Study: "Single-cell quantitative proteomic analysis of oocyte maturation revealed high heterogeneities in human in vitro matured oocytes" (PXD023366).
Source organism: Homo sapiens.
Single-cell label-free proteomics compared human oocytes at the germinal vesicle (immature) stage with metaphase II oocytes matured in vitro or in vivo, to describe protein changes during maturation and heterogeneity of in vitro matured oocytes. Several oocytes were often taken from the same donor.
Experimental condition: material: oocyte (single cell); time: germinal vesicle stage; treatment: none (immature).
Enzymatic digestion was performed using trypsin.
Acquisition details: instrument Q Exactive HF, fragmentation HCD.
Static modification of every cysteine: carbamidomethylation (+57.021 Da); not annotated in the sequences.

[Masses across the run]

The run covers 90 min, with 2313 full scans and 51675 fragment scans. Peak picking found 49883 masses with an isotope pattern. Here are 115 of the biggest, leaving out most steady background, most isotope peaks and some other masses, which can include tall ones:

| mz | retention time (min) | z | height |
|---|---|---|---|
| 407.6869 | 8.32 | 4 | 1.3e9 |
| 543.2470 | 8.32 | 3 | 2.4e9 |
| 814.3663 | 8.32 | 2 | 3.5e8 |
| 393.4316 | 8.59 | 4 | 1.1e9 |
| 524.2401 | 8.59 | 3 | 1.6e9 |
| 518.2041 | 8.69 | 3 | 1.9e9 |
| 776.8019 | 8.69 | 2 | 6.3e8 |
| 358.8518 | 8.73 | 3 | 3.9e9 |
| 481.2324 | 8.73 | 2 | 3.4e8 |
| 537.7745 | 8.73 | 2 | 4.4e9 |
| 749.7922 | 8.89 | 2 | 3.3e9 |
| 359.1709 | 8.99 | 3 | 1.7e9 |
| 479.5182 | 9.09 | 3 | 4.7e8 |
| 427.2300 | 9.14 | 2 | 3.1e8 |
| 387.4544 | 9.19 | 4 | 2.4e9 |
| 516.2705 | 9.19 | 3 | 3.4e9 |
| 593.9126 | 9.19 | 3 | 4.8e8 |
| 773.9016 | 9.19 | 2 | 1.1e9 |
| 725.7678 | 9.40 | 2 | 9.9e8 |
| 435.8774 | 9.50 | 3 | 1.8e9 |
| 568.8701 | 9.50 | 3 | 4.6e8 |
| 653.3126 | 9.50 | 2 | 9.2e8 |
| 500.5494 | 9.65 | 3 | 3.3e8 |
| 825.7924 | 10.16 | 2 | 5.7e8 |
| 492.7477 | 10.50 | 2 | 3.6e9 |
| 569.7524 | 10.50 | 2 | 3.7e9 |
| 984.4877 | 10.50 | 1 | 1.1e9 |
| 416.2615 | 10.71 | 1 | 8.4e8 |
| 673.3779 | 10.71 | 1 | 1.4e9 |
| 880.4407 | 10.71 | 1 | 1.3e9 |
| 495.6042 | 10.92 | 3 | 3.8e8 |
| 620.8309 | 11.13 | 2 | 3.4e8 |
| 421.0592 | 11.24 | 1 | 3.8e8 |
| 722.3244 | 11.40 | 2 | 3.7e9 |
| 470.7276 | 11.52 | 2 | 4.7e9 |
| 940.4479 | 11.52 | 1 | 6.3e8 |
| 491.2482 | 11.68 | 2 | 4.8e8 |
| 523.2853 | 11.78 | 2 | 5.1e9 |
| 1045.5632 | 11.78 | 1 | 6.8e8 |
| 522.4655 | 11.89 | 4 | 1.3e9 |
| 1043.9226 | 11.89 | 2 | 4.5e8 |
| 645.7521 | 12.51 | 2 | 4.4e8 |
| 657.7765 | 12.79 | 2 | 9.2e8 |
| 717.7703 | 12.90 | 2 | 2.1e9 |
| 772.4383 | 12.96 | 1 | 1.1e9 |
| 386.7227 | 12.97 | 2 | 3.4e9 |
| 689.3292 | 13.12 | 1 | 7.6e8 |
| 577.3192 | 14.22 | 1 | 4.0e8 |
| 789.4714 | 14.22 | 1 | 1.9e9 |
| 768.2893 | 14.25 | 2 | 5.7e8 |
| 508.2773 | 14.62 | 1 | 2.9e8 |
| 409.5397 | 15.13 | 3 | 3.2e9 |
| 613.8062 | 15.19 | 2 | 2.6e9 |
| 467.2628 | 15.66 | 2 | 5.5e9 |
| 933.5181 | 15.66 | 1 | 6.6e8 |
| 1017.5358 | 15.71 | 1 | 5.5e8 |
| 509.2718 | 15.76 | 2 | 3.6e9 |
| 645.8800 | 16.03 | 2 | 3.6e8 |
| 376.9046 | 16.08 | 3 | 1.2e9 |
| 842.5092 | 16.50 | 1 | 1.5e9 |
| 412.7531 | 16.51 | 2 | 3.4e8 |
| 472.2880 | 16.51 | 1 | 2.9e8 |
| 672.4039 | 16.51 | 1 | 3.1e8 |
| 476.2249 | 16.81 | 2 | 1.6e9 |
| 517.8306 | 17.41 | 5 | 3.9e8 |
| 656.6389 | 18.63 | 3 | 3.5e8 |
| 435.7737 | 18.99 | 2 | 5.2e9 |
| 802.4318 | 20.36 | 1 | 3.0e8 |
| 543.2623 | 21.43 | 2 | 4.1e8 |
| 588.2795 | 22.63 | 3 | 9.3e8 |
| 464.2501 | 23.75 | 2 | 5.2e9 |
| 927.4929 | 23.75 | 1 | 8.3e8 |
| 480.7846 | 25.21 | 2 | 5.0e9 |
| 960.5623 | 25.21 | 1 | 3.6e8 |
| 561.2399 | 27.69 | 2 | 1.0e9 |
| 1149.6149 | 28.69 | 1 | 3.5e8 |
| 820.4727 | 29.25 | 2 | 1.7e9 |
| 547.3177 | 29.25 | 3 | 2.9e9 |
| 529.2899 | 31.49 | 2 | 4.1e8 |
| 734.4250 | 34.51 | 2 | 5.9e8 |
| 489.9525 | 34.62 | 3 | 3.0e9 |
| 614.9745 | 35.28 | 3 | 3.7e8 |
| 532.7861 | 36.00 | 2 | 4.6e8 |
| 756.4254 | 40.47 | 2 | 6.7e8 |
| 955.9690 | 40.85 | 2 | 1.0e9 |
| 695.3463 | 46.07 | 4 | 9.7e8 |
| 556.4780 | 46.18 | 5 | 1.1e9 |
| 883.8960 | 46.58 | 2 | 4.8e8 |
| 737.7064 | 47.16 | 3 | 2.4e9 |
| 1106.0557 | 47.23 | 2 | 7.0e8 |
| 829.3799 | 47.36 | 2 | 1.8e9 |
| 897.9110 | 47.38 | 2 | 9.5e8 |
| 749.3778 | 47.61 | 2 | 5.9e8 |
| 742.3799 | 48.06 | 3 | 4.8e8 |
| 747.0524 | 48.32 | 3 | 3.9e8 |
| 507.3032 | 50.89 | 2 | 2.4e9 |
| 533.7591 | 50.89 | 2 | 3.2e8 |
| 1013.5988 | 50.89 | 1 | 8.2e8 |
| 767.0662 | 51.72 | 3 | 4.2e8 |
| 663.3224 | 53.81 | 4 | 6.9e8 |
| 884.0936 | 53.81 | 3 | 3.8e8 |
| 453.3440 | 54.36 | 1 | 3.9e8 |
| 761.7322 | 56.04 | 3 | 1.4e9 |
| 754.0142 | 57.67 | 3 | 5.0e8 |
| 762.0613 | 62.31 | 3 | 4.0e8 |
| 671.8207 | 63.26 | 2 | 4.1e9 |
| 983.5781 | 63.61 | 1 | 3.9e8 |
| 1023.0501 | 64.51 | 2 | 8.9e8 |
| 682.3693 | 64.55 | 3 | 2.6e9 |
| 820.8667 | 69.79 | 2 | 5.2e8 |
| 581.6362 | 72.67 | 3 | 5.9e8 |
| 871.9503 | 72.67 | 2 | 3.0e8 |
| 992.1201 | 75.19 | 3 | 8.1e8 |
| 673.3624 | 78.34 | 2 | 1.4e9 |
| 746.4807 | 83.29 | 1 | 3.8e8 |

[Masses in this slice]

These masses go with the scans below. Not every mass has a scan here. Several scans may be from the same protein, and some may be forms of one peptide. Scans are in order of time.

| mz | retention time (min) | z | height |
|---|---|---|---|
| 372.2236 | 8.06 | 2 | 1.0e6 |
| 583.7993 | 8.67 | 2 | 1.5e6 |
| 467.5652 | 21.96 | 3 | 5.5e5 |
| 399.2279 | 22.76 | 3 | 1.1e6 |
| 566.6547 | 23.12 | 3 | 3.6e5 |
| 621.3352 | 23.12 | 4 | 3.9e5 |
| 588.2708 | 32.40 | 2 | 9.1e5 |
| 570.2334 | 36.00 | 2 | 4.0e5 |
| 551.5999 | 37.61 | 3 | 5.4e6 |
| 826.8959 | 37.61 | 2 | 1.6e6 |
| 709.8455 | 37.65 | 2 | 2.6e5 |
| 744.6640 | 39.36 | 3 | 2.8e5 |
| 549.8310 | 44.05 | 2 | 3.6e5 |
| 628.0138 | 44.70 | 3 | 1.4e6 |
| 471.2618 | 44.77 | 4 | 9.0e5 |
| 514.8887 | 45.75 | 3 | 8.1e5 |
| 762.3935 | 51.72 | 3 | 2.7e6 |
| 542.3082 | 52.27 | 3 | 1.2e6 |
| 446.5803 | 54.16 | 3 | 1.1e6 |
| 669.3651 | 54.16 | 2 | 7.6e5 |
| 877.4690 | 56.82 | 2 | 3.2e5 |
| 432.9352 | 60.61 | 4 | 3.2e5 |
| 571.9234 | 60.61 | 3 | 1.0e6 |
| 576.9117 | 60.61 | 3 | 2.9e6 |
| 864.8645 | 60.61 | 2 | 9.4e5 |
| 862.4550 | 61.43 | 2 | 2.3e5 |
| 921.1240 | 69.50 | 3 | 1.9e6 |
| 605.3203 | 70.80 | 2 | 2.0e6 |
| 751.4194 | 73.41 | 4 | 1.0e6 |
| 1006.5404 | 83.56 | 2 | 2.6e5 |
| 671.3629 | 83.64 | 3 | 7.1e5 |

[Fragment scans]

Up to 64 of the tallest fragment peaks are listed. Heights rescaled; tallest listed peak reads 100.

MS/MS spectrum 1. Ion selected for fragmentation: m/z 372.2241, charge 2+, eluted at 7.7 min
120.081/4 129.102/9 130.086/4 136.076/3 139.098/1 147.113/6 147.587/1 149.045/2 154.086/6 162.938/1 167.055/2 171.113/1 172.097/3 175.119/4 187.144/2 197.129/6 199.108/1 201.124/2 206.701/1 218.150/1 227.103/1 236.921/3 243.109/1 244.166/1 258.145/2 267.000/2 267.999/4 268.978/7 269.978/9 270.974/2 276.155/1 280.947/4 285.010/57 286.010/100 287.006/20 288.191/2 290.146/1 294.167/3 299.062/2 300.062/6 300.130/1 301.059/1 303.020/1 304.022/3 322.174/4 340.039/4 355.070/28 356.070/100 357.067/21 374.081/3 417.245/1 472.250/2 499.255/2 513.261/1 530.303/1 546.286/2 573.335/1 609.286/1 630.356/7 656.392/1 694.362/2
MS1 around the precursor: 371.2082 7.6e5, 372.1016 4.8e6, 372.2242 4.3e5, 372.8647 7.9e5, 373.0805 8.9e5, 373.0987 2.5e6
Ions assigned:
147.113	y1+
218.150	y2+
573.335	y5+
630.356	y6+
171.113	b2+
129.102	y1-H2O+
130.086	y1-NH3+
201.124	y2-NH3+
Peptide call: LGNQLAK
Match confidence: weak
Lower-ranked matches: none

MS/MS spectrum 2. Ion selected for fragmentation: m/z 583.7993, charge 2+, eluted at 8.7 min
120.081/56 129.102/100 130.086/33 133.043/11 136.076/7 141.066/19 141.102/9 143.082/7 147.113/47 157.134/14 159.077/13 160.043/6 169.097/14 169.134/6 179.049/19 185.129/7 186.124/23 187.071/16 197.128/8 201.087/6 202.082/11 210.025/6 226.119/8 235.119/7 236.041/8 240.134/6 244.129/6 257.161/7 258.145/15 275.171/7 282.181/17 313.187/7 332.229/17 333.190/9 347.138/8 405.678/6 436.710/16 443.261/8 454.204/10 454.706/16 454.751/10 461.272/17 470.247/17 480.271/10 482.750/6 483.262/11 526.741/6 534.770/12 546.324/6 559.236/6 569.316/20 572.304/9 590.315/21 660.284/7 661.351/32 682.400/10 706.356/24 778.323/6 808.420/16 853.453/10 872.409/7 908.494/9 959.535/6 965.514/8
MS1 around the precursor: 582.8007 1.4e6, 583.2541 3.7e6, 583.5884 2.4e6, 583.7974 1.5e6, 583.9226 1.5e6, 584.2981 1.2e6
Ions assigned:
333.190	y3+
470.247	y4+
569.316	y5+
682.400	y6+
908.494	y8+
454.751	y8++
965.514	y9+
483.262	y9++
202.082	b2+
Peptide call: NSGPEIVHASR
Match confidence: strong
Lower-ranked matches: none

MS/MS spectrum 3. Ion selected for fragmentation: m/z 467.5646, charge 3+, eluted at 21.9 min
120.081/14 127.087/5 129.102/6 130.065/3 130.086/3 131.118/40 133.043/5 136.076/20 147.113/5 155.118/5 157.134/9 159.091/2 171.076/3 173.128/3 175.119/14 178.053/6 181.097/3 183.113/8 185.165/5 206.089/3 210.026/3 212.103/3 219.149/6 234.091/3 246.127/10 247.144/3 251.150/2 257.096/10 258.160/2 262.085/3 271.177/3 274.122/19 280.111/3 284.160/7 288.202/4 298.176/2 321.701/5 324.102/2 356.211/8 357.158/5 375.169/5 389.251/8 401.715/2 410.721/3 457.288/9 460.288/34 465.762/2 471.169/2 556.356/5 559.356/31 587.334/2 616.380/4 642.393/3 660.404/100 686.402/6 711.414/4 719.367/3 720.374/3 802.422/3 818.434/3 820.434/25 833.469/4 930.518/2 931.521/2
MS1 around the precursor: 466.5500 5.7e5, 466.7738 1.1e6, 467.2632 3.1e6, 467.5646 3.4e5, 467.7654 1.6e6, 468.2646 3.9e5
Ions assigned:
147.113	y1+
457.288	y4+
556.356	y5+
833.469	y7+
930.518	y8+
465.762	y8++
324.102	b2+
471.169	b3+
129.102	y1-H2O+
130.086	y1-NH3+
120.081	imm F
133.043	imm C(cam)
136.076	imm Y
931.521	y8+ iso1
Peptide call: YCFPNYVGRPK
Match confidence: strong
Lower-ranked matches: none
Looks chimeric with: LCTVATLR, charge 2, m/z 467.26; its peaks: y1+ 175.119, b2+ 274.122, y2+ 288.202, b3+ 375.169, y3+ 389.251, y4+ 460.288, y5+ 559.356, y6+ 660.404, y7+ 820.434

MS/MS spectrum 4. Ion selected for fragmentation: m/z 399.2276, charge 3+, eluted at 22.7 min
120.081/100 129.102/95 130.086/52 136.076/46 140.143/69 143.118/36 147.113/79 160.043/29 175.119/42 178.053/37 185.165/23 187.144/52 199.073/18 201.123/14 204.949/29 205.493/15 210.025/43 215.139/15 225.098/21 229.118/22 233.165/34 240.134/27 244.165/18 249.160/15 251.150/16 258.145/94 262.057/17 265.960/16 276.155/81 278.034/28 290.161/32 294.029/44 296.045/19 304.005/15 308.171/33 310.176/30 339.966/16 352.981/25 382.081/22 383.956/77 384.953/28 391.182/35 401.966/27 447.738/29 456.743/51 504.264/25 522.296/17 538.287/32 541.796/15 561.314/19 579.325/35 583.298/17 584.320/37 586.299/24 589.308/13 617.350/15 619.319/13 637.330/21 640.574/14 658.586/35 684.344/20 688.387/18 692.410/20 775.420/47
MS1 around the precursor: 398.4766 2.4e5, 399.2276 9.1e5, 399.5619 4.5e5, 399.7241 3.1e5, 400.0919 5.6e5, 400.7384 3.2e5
Ions assigned:
147.113	y1+
276.155	y2+
391.182	y3+
504.264	y4+
617.350	y5+
688.387	y6+
775.420	y7+
456.743	y8++
541.796	y10++
579.325	b6+
692.410	b7+
129.102	y1-H2O+
130.086	y1-NH3+
258.145	y2-H2O+
447.738	y8-H2O++
561.314	b6-H2O+
143.118	a2+
308.171	int(GIH)
Peptide call: LGIHSALLDEK
Match confidence: very strong
Lower-ranked matches: none

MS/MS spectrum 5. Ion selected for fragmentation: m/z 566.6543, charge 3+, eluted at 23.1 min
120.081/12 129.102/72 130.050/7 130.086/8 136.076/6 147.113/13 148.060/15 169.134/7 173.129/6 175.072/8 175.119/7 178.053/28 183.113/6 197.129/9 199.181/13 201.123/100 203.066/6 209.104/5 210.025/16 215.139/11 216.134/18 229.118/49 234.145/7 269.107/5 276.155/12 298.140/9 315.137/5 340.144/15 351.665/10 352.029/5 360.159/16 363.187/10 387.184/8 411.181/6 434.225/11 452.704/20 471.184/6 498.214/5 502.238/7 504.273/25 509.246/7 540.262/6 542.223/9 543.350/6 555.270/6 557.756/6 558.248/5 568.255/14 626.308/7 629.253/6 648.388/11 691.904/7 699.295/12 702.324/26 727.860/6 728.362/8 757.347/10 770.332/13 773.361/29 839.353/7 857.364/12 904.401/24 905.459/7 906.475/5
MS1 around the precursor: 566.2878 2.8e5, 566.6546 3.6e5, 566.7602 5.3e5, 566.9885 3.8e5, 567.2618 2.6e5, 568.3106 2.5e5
Ions assigned:
147.113	y1+
234.145	y2+
543.350	y5+
648.388	y12++
691.904	y13++
203.066	b2+
129.102	y1-H2O+
130.086	y1-NH3+
216.134	y2-H2O+
215.139	y4-NH3++
298.140	b3-H2O+
175.072	a2+
Peptide call: N(deam)SLSPVQATQKPLVSK
Match confidence: strong
Lower-ranked matches: none

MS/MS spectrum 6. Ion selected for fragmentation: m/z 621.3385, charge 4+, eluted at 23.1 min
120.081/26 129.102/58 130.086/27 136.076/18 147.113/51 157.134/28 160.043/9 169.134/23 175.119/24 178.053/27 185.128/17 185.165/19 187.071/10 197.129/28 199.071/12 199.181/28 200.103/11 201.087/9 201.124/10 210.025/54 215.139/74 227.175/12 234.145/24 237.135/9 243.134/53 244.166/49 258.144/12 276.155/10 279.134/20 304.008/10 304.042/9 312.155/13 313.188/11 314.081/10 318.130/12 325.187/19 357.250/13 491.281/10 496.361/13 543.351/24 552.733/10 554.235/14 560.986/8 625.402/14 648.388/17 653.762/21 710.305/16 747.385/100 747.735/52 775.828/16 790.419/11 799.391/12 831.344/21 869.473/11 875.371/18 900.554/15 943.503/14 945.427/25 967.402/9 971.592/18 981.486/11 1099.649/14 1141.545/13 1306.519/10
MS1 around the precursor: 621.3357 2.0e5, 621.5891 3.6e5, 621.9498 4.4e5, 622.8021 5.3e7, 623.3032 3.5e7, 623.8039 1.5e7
Ions assigned:
147.113	y1+
234.145	y2+
543.351	y5+
900.554	y8+
971.592	y9+
1099.649	y10+
648.388	y12++
243.134	b2+
129.102	y1-H2O+
130.086	y1-NH3+
215.139	a2+
325.187	int(PVQ)
Peptide call: LEAEEGRNSLSPVQATQKPLVSK as its M+1 isotope
Match confidence: strong
Lower-ranked matches: LEAEEGRN(deam)SLSPVQATQKPLVSK [very weak]
Either deamidation, or the instrument picked a heavier isotope.

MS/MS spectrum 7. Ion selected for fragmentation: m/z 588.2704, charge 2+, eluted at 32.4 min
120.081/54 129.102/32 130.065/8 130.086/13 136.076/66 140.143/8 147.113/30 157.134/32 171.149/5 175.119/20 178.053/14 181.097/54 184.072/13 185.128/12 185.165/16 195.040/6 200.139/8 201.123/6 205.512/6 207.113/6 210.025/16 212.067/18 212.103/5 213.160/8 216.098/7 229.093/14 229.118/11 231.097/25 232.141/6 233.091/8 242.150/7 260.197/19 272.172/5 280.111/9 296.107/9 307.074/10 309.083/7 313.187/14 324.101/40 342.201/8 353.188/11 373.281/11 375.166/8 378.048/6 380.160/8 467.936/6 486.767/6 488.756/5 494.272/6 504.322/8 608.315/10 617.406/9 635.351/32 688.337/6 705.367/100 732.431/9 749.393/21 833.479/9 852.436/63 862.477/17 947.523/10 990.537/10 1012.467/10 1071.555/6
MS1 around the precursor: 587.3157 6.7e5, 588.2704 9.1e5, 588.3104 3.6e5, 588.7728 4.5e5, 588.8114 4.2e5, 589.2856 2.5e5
Compared with scan 3, this peptide measures about 225.15 Da lighter. The peaks in common include scan 3's b2+. Moved by the same mass, divided by the ion's charge: that scan's y4+ to 232.141 (y2+ here), y7+ to 608.315 (y5+ here), y8+ to 705.367 (y6+ here), y8++ to 353.188 (y6++ here).
Ions assigned:
175.119	y1+
232.141	y2+
494.272	y4+
608.315	y5+
705.367	y6+
353.188	y6++
852.436	y7+
1012.467	y8+
324.101	b2+
688.337	y6-NH3+
296.107	a2+
375.166	int(PNY)
120.081	imm F
136.076	imm Y
Peptide call: YCFPNYVGR
Match confidence: very strong
Lower-ranked matches: none

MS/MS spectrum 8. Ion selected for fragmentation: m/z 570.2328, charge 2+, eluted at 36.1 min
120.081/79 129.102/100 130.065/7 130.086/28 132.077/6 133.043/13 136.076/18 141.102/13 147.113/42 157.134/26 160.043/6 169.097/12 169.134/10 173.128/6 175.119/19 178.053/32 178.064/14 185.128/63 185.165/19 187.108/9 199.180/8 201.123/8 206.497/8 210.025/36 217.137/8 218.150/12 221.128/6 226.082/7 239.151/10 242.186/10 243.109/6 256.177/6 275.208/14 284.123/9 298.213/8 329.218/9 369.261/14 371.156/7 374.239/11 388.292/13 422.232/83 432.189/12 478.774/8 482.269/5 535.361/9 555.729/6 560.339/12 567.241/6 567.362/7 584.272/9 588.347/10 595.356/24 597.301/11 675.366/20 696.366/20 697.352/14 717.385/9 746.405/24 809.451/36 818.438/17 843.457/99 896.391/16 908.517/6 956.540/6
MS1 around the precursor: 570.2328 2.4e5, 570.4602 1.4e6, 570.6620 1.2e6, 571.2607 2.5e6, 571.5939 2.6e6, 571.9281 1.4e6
Ions assigned: no assignments
Peptide call: none found
Several fragments fit a peptide of similar m/z: LALPADSVNIK, charge 2, m/z 570.84; its peaks: y1+ 147.113, b2+ 185.128, b3+ 298.213, y3+ 374.239, y5+ 560.339, y6+ 675.366, y7+ 746.405, y8+ 843.457, y9+ 956.540

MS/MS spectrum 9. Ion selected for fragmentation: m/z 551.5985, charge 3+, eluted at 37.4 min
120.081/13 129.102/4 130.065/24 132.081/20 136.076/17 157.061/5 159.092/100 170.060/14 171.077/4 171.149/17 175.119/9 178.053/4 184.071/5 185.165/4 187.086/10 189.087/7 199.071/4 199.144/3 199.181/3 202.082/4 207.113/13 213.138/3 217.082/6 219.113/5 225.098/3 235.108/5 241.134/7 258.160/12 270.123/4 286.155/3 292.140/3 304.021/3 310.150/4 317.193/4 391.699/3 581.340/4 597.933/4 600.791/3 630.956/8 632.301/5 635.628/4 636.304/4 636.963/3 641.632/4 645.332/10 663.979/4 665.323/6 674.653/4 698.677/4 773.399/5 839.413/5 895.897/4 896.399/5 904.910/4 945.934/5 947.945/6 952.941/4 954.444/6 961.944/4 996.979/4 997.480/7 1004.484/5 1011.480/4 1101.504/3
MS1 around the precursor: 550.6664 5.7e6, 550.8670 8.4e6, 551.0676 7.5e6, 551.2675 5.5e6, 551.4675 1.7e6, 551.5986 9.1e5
Ions assigned:
175.119	y1+
317.193	y3+
645.332	y7+
391.699	y8++
839.413	y9+
954.444	y10+
1101.504	y11+
600.791	y12++
636.304	y13++
235.108	b2+
207.113	a2+
120.081	imm F
136.076	imm Y
Peptide call: AYFAVFDGHGGVDAAR
Match confidence: very strong
Lower-ranked matches: none

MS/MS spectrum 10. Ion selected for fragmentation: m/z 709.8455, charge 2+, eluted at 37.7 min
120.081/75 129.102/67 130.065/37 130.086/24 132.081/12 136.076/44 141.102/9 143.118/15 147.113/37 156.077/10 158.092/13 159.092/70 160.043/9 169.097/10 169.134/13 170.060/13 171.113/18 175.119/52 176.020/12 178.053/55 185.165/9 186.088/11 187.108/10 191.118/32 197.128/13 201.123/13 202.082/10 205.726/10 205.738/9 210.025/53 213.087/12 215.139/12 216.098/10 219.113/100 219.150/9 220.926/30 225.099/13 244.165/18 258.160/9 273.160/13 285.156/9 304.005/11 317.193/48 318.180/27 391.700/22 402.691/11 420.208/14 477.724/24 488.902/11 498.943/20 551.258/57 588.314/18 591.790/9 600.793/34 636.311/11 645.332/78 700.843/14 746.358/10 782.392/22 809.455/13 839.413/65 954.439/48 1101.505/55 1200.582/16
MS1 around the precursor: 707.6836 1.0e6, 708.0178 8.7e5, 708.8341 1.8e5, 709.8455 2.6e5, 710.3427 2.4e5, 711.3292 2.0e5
Against scan 9, the neutral mass is about 234.10 Da lighter. Shared peaks include that scan's y3+, y7+, y8++, y9+, y10+, y11+, y12++ and y13++.
Ions assigned:
175.119	y1+
317.193	y3+
588.314	y6+
645.332	y7+
782.392	y8+
391.700	y8++
839.413	y9+
420.208	y9++
954.439	y10+
477.724	y10++
1101.505	y11+
551.258	y11++
1200.582	y12+
600.793	y12++
636.311	y13++
219.113	b2+
318.180	b3+
158.092	y1-NH3+
591.790	y12-H2O++
191.118	a2+
700.843	precursor-H2O++
143.118	int(AV-CO)
171.113	int(AV)
120.081	imm F
Peptide call: FAVFDGHGGVDAAR
Match confidence: very strong
Lower-ranked matches: none

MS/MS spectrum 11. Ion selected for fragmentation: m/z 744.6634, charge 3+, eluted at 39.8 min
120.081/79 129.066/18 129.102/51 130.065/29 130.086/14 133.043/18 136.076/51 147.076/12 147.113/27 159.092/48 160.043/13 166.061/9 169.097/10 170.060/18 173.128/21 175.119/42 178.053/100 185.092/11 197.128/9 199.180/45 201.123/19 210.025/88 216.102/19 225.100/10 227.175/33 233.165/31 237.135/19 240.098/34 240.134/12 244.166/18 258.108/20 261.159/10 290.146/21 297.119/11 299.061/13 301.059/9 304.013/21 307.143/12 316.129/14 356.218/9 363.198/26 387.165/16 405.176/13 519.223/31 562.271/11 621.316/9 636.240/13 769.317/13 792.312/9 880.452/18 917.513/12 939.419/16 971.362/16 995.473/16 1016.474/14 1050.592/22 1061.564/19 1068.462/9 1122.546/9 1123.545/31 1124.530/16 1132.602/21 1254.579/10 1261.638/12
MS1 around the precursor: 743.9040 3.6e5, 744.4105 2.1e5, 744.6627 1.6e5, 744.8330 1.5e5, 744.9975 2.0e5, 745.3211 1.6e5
Ions assigned:
175.119	y1+
880.452	y7+
995.473	y8+
1123.545	y10+
562.271	y10++
1254.579	y11+
316.129	b2+
120.081	imm F
136.076	imm Y
159.092	imm W
Peptide call: WEQGQADYMGADSFDN(deam)IKR
Match confidence: moderate
Lower-ranked matches: none

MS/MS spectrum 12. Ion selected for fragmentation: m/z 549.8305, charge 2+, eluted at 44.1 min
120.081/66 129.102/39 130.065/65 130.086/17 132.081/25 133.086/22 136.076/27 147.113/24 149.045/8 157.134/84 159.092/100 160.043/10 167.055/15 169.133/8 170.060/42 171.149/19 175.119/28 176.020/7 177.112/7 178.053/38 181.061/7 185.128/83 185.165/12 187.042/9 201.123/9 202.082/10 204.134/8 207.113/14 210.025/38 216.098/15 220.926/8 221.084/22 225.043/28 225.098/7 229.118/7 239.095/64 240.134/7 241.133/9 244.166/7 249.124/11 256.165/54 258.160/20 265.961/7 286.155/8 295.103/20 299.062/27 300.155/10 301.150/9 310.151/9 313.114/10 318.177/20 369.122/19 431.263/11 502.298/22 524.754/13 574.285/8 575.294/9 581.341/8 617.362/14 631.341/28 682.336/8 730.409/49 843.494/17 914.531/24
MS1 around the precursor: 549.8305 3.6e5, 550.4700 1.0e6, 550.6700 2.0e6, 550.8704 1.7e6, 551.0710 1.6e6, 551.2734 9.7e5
Ions assigned:
147.113	y1+
204.134	y2+
318.177	y3+
431.263	y4+
502.298	y5+
631.341	y6+
730.409	y7+
843.494	y8+
914.531	y9+
185.128	b2+
256.165	b3+
129.102	y1-H2O+
130.086	y1-NH3+
301.150	y3-NH3+
157.134	a2+
300.155	int(VEA)
Peptide call: ALAIVEALNGK
Match confidence: very strong
Lower-ranked matches: none

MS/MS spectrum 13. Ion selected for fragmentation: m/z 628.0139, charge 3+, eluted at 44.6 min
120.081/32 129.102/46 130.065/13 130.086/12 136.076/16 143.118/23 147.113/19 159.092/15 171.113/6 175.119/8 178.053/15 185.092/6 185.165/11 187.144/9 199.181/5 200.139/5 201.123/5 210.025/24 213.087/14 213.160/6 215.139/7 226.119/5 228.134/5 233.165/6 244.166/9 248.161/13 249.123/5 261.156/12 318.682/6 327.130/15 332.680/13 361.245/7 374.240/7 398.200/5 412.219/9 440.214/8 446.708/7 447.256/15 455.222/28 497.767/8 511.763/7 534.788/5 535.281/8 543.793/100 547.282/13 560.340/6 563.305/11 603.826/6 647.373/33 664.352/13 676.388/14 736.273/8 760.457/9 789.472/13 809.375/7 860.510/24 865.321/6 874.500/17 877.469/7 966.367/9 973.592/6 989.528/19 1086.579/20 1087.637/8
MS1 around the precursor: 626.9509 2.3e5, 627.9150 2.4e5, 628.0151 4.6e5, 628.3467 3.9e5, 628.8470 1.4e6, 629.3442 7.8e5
Ions assigned:
147.113	y1+
248.161	y2+
361.245	y3+
563.305	y5+
676.388	y6+
789.472	y7+
860.510	y8+
973.592	y9+
1087.637	y10+
877.469	y17++
664.352	b7+
332.680	b7++
398.200	b8++
455.222	b9++
511.763	b10++
547.282	b11++
603.826	b12++
129.102	y1-H2O+
130.086	y1-NH3+
226.119	b2-NH3+
446.708	b9-NH3++
228.134	int(GGL)
Peptide call: KNGGLGHMNIALLSDLTK
Match confidence: very strong
Lower-ranked matches: none

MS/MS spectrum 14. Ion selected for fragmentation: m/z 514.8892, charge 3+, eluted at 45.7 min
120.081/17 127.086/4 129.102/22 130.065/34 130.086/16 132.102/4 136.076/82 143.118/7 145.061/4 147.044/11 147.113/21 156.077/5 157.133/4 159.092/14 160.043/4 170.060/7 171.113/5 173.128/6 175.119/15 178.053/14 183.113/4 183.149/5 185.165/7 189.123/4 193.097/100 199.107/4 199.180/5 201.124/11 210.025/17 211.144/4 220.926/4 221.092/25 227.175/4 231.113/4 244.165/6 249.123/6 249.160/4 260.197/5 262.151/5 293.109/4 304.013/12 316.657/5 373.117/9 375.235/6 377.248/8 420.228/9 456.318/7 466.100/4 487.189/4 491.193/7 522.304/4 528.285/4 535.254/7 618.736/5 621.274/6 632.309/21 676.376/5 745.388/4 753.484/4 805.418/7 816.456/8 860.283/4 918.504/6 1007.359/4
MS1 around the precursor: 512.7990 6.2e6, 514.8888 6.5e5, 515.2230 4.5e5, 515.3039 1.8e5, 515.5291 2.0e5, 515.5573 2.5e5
Ions assigned:
147.113	y1+
260.197	y2+
420.228	y3+
535.254	y4+
632.309	y5+
316.657	y5++
745.388	y6+
221.092	b2+
129.102	y1-H2O+
130.086	y1-NH3+
193.097	a2+
143.118	int(LG-CO)
171.113	int(LG)
183.149	int(LP-CO)
211.144	int(LP)
373.117	int(PDC)
136.076	imm Y
Peptide call: GYLGPEQLPDCLK with an iron(III) ion in place of three protons (+52.911 Da); the site is not settled
Match confidence: strong
Lower-ranked matches: none

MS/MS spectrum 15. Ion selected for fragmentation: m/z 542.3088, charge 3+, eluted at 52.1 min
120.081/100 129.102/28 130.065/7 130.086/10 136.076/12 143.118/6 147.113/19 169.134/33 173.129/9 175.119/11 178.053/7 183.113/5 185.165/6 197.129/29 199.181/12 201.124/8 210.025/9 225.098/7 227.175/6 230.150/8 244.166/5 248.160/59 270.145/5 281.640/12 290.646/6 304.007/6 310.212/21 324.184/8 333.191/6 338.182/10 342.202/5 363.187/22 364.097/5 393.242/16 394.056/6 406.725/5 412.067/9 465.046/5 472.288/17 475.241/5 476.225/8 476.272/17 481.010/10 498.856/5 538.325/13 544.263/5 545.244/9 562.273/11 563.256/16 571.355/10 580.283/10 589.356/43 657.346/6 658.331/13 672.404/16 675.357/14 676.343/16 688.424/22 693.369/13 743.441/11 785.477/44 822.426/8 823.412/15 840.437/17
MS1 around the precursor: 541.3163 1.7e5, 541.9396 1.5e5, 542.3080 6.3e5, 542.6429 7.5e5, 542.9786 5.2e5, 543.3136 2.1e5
Ions assigned:
147.113	y1+
248.160	y2+
363.187	y3+
476.272	y4+
589.356	y5+
688.424	y6+
785.477	y7+
393.242	y7++
580.283	b5+
290.646	b5++
693.369	b6+
840.437	b7+
129.102	y1-H2O+
130.086	y1-NH3+
230.150	y2-H2O+
225.098	b2-H2O+
338.182	b3-H2O+
475.241	b4-H2O+
476.225	b4-NH3+
562.273	b5-H2O+
563.256	b5-NH3+
281.640	b5-H2O++
675.357	b6-H2O+
676.343	b6-NH3+
822.426	b7-H2O+
823.412	b7-NH3+
169.134	int(PV-CO)
173.129	int(SL-CO)
183.113	int(SL-H2O)
197.129	int(PV)
199.181	int(LI-CO)
201.124	int(SL)
227.175	int(LI)
310.212	int(PVL)
342.202	int(LID)
538.325	int(PVLID)
120.081	imm F
Peptide call: QNIHSLFPVLIDTK
Match confidence: very strong
Lower-ranked matches: none

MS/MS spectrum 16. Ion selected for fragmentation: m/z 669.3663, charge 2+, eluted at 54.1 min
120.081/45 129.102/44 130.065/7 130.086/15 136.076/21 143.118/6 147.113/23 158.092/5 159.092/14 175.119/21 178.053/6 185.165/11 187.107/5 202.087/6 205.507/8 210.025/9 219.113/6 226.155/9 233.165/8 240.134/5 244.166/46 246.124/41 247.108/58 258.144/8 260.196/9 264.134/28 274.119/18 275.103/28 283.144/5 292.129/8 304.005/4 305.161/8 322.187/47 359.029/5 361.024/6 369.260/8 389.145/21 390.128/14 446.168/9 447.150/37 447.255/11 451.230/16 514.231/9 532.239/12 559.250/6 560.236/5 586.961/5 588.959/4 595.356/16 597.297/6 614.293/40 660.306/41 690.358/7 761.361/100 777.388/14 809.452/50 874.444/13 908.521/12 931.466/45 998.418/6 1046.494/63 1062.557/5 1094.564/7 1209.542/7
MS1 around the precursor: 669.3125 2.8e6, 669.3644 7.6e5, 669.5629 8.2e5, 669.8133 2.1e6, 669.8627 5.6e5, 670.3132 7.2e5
Ions assigned:
147.113	y1+
244.166	y2+
1062.557	y9+
1094.564	b9+
129.102	y1-H2O+
130.086	y1-NH3+
226.155	y2-H2O+
120.081	imm F
159.092	imm W
Peptide call: KFTFGLDWVPK
Match confidence: strong
Lower-ranked matches: none
Looks chimeric with: QYDGIFYEFR, charge 2, m/z 669.31; its peaks: y1+ 175.119, b2+ 292.129, y2+ 322.187, y3+ 451.230, y4+ 614.293, y5+ 761.361, y6+ 874.444, y7+ 931.466, y8+ 1046.494

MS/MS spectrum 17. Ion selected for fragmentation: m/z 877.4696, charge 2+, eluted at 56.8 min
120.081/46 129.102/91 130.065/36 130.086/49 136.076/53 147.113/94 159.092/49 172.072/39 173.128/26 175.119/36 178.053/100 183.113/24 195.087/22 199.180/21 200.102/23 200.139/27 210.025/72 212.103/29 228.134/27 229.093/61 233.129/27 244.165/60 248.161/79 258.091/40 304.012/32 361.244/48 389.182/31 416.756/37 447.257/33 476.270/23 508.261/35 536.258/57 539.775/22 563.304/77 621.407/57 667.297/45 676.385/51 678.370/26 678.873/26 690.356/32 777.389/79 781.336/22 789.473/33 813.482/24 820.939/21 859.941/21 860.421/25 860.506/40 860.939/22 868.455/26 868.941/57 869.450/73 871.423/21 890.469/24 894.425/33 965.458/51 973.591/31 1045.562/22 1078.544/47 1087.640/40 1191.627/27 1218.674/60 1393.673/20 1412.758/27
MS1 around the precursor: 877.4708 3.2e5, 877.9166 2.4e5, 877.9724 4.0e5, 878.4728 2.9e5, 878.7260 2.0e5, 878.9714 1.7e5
Compared with scan 13, the neutral mass is about 128.10 Da lighter. Shared peaks include scan 13's y2+, y3+, y5+, y6+, y7+, y8+, y9+ and y10+. Moved by the same mass, divided by the ion's charge: scan 13's b7+ to 536.258 (b6+ here), b12++ to 539.775 (b11++ here).
Ions assigned:
147.113	y1+
248.161	y2+
361.244	y3+
476.270	y4+
563.304	y5+
676.385	y6+
789.473	y7+
860.506	y8+
973.591	y9+
1087.640	y10+
1218.674	y11+
678.370	y12++
1412.758	y13+
172.072	b2+
229.093	b3+
536.258	b6+
667.297	b7+
781.336	b8+
894.425	b9+
965.458	b10+
1078.544	b11+
539.775	b11++
1191.627	b12+
1393.673	b14+
129.102	y1-H2O+
130.086	y1-NH3+
508.261	a6+
868.455	precursor-H2O++
868.941	precursor-NH3++
195.087	int(GH)
200.139	int(NI-CO)
228.134	int(NI)
678.873	y12++ iso1
869.450	precursor-NH3++ iso1
Peptide call: NGGLGHMNIALLSDLTK
Match confidence: very strong
Lower-ranked matches: none

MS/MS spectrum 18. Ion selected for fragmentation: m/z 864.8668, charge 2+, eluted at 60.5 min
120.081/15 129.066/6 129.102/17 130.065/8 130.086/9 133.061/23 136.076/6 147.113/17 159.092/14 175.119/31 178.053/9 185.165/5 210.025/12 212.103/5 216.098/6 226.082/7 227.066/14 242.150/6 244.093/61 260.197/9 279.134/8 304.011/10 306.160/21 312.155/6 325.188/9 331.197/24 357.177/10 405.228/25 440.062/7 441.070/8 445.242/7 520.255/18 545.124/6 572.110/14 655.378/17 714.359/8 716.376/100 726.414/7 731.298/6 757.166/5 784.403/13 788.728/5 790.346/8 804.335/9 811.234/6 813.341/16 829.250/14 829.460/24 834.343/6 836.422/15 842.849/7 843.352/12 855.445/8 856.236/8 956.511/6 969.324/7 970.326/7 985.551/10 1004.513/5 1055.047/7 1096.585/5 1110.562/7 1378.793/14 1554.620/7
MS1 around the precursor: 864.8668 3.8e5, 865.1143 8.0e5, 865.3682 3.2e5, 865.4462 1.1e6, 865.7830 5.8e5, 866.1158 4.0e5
Ions assigned:
175.119	y1+
306.160	y2+
405.228	y3+
520.255	y4+
716.376	y6+
829.460	y7+
129.066	b2+
440.062	b4+
312.155	int(PVD)
Peptide call: GAEEMETVIPVDVMR, carrying an iron(III) ion in place of three protons (+52.911 Da) at an undetermined site
Match confidence: strong
Lower-ranked matches: none

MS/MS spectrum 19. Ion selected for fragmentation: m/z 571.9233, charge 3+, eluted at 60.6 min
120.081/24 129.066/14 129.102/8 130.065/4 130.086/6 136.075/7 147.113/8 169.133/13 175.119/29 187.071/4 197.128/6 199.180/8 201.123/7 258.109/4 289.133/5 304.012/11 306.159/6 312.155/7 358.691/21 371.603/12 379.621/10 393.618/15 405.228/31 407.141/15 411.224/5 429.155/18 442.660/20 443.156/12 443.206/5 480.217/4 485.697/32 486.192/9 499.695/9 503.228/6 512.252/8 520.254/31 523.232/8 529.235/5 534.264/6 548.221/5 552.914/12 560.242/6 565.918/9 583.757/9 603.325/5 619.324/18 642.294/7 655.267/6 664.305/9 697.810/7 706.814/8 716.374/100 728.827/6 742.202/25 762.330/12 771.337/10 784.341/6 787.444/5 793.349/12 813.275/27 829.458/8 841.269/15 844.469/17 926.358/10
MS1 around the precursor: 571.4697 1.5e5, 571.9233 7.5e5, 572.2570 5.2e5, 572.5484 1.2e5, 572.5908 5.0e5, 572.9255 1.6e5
Ions assigned: no assignments
Peptide call: unidentified

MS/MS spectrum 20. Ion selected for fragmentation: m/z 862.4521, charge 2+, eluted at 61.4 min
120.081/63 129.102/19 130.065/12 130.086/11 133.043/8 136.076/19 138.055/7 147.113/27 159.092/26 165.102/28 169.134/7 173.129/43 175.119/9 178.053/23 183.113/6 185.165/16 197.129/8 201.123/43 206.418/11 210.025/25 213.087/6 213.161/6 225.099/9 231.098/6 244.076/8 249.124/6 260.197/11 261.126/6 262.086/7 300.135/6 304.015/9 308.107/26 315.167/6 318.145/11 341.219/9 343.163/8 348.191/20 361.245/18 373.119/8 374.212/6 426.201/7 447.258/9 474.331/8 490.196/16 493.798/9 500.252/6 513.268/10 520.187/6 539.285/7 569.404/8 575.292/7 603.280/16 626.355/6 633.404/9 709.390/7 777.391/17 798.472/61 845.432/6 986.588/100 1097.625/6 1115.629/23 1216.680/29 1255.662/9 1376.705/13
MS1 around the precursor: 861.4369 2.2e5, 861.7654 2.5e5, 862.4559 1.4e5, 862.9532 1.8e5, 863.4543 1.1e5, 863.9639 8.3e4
Ions assigned:
147.113	y1+
260.197	y2+
361.245	y3+
474.331	y4+
986.588	y9+
493.798	y9++
1115.629	y10+
1216.680	y11+
1376.705	y12+
201.123	b2+
348.191	b3+
129.102	y1-H2O+
130.086	y1-NH3+
569.404	y5-H2O+
1097.625	y10-H2O+
183.113	b2-H2O+
173.129	a2+
213.087	int(TE-H2O)
231.098	int(TE)
244.076	int(CT-H2O)
262.086	int(CT)
308.107	int(FC)
315.167	int(SNL)
341.219	int(NLL)
513.268	int(PTSNL)
626.355	int(PTSNLL)
120.081	imm F
133.043	imm C(cam)
Peptide call: SIFCTEPTSNLLTLK
Match confidence: very strong
Lower-ranked matches: none

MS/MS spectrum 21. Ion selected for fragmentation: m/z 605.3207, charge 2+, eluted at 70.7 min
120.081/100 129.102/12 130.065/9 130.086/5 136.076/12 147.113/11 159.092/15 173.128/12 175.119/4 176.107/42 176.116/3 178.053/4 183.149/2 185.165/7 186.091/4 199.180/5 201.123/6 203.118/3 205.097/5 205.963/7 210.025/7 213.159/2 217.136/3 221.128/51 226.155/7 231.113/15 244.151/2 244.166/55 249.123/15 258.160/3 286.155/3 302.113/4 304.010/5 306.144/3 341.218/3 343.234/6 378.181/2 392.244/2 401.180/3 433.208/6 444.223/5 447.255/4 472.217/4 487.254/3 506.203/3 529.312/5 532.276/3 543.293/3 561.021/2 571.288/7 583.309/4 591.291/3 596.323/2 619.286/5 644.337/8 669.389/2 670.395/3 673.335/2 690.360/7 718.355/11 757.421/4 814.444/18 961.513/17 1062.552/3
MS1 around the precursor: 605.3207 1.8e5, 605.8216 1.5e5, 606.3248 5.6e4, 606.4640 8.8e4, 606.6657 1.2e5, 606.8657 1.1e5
Relative to scan 16, the neutral mass is about 128.09 Da lighter. Recurring here: scan 16's y1+, y2+ and y9+.
Ions assigned:
147.113	y1+
244.166	y2+
343.234	y3+
529.312	y4+
644.337	y5+
757.421	y6+
814.444	y7+
961.513	y8+
1062.552	y9+
249.123	b2+
129.102	y1-H2O+
130.086	y1-NH3+
226.155	y2-H2O+
231.113	b2-H2O+
378.181	b3-H2O+
221.128	a2+
205.097	int(FG)
258.160	int(WV-CO)
286.155	int(WV)
302.113	int(DW)
306.144	int(TFG)
401.180	int(DWV)
433.208	int(FGLD)
472.217	int(GLDW)
120.081	imm F
159.092	imm W
Peptide call: FTFGLDWVPK
Match confidence: very strong
Lower-ranked matches: none

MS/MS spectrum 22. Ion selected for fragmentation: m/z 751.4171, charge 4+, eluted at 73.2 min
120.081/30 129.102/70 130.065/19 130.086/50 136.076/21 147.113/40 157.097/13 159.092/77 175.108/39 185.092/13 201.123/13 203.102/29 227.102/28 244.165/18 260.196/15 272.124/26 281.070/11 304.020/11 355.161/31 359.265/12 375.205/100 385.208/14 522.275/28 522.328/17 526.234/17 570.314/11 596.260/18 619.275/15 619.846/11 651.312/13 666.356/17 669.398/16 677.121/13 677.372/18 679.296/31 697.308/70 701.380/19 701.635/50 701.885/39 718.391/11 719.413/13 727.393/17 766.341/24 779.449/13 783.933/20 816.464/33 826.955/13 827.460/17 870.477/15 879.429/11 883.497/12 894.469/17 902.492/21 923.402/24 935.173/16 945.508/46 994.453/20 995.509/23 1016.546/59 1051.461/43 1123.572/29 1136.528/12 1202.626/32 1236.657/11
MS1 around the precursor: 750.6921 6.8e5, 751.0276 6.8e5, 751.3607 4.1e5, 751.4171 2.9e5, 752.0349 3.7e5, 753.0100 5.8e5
Ions assigned:
147.113	y1+
666.356	y5+
779.449	y6+
894.469	y7+
995.509	y8+
1123.572	y9+
1236.657	y10+
522.275	y13+++
902.492	y25+++
677.121	y25++++
701.380	y26++++
719.413	b15++
826.955	b17++
883.497	b18++
129.102	y1-H2O+
130.086	y1-NH3+
120.081	imm F
677.372	y25++++ iso1
701.635	y26++++ iso1
701.885	y26++++ iso2
827.460	b17++ iso1
Peptide call: KAPPPLAAALAHEAVSQLLQTDLSEFRK as its M+1 isotope
Match confidence: strong
Lower-ranked matches: none

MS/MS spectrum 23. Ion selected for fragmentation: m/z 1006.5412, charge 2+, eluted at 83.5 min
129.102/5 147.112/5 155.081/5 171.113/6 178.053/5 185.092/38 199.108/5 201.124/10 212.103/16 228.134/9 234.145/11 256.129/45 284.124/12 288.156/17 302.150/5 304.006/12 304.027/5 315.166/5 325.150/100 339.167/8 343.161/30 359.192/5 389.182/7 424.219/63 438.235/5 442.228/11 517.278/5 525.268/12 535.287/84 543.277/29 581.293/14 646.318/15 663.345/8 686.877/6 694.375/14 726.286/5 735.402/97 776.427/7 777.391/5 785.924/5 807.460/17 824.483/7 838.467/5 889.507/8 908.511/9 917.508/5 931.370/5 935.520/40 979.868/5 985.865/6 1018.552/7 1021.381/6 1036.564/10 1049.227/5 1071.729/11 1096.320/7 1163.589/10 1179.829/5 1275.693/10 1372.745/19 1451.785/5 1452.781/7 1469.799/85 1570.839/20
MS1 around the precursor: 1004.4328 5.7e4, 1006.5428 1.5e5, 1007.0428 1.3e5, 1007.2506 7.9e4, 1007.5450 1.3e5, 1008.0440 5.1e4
Ions assigned:
147.112	y1+
234.145	y2+
438.235	y4+
535.287	y5+
663.345	y6+
776.427	y7+
889.507	y8+
1018.552	y9+
1275.693	y12+
1372.745	y13+
686.877	y13++
1469.799	y14+
735.402	y14++
1570.839	y15+
785.924	y15++
185.092	b2+
256.129	b3+
343.161	b4+
442.228	b5+
543.277	b6+
129.102	y1-H2O+
517.278	y5-H2O+
646.318	y6-NH3+
1451.785	y14-H2O+
1452.781	y14-NH3+
325.150	b4-H2O+
424.219	b5-H2O+
525.268	b6-H2O+
228.134	a3+
315.166	a4+
155.081	int(PG)
171.113	int(TP-CO)
199.108	int(TP)
201.124	int(VT)
288.156	int(SVT)
302.150	int(PGF)
339.167	int(PPGS)
359.192	int(ASVT)
389.182	int(PGFS)
581.293	int(PPGSLE)
Peptide call: (ac)-AAASVTPPGSLELLQPGFSK
Match confidence: very strong
Lower-ranked matches: none

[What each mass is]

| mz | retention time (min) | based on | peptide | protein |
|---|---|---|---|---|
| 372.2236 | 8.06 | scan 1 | LGNQLAK (uncertain) | PITRM1, if the peptide is right |
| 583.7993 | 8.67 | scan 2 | NSGPEIVHASR | PNLDC1 |
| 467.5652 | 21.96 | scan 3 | YCFPNYVGRPK | ACTR1B (or a close relative) |
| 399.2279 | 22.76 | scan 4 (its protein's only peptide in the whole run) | LGIHSALLDEK | GLRX5 (rests on one peptide) |
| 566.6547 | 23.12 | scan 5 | N(deam)SLSPVQATQKPLVSK | LAD1 |
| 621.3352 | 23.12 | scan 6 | LEAEEGRNSLSPVQATQKPLVSK as its M+1 isotope | LAD1 |
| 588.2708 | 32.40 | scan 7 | YCFPNYVGR | ACTR1B (or a close relative) |
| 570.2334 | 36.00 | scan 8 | unlabelled | - |
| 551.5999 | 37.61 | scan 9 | AYFAVFDGHGGVDAAR | PPM1F |
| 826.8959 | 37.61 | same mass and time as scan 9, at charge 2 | AYFAVFDGHGGVDAAR | PPM1F |
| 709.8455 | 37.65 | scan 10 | FAVFDGHGGVDAAR | PPM1F |
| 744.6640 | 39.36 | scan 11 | WEQGQADYMGADSFDN(deam)IKR (uncertain) | GYG1, if the peptide is right |
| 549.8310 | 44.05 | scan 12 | ALAIVEALNGK | PARK7 |
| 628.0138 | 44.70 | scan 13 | KNGGLGHMNIALLSDLTK | PRDX3 |
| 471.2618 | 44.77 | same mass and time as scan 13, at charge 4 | KNGGLGHMNIALLSDLTK | PRDX3 |
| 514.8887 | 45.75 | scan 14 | GYLGPEQLPDCLK, carrying an iron(III) ion in place of three protons (+52.911 Da) at an undetermined site | MDH2 |
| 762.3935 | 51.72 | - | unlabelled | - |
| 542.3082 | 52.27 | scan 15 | QNIHSLFPVLIDTK | PNLDC1 |
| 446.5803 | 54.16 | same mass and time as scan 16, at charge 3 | KFTFGLDWVPK | USP5 (or a close relative) |
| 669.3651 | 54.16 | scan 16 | KFTFGLDWVPK | USP5 (or a close relative) |
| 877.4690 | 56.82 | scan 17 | NGGLGHMNIALLSDLTK | PRDX3 |
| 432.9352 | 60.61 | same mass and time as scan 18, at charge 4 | GAEEMETVIPVDVMR with an iron(III) ion in place of three protons (+52.911 Da); the site is not settled | PARK7 |
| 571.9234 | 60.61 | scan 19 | unlabelled | - |
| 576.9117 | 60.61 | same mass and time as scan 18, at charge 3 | GAEEMETVIPVDVMR plus an iron(III) ion in place of three protons (+52.911 Da), site not determined | PARK7 |
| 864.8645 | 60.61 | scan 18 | GAEEMETVIPVDVMR plus an iron(III) ion in place of three protons (+52.911 Da), site not determined | PARK7 |
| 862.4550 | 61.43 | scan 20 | SIFCTEPTSNLLTLK | ADAD1 |
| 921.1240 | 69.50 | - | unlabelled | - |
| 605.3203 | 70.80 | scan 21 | FTFGLDWVPK | USP5 (or a close relative) |
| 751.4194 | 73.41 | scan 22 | KAPPPLAAALAHEAVSQLLQTDLSEFRK as its M+1 isotope | PPM1F |
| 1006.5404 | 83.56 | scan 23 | (ac)-AAASVTPPGSLELLQPGFSK | TRAF2 |
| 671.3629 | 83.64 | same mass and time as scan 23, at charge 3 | (ac)-AAASVTPPGSLELLQPGFSK | TRAF2 |

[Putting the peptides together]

- Scans 2 and 15: 2 peptides of Poly(A)-specific ribonuclease PNLDC1 (PNLDC1, Q8NA58). These scans cover residues 281-294 and 328-338 of its 520 residues.
- Scans 3 and 7: 2 peptides of Beta-centractin (ACTR1B, P42025). These scans cover residues 33-43 of its 376 residues. Each could also come from a close relative.
- Scans 5 and 6: 2 peptides of Ladinin-1 (LAD1, O00515). These scans cover residues 113-135 of its 517 residues.
- Scans 9, 10 and 22: 3 peptides of Protein phosphatase 1F (PPM1F, P49593). These scans cover residues 70-97 and 192-207 of its 454 residues.
- Scans 12 and 18: 2 peptides of Parkinson disease protein 7 (PARK7, Q99497). These scans cover residues 13-27 and 165-175 of its 189 residues.
- Scans 13 and 17: 2 peptides of Thioredoxin-dependent peroxide reductase, mitochondrial (PRDX3, P30048). These scans cover residues 149-166 of its 256 residues.
- Scans 16 and 21: 2 peptides of Ubiquitin carboxyl-terminal hydrolase 5 (USP5, P45974). These scans cover residues 575-585 of its 858 residues. Each could also come from a close relative.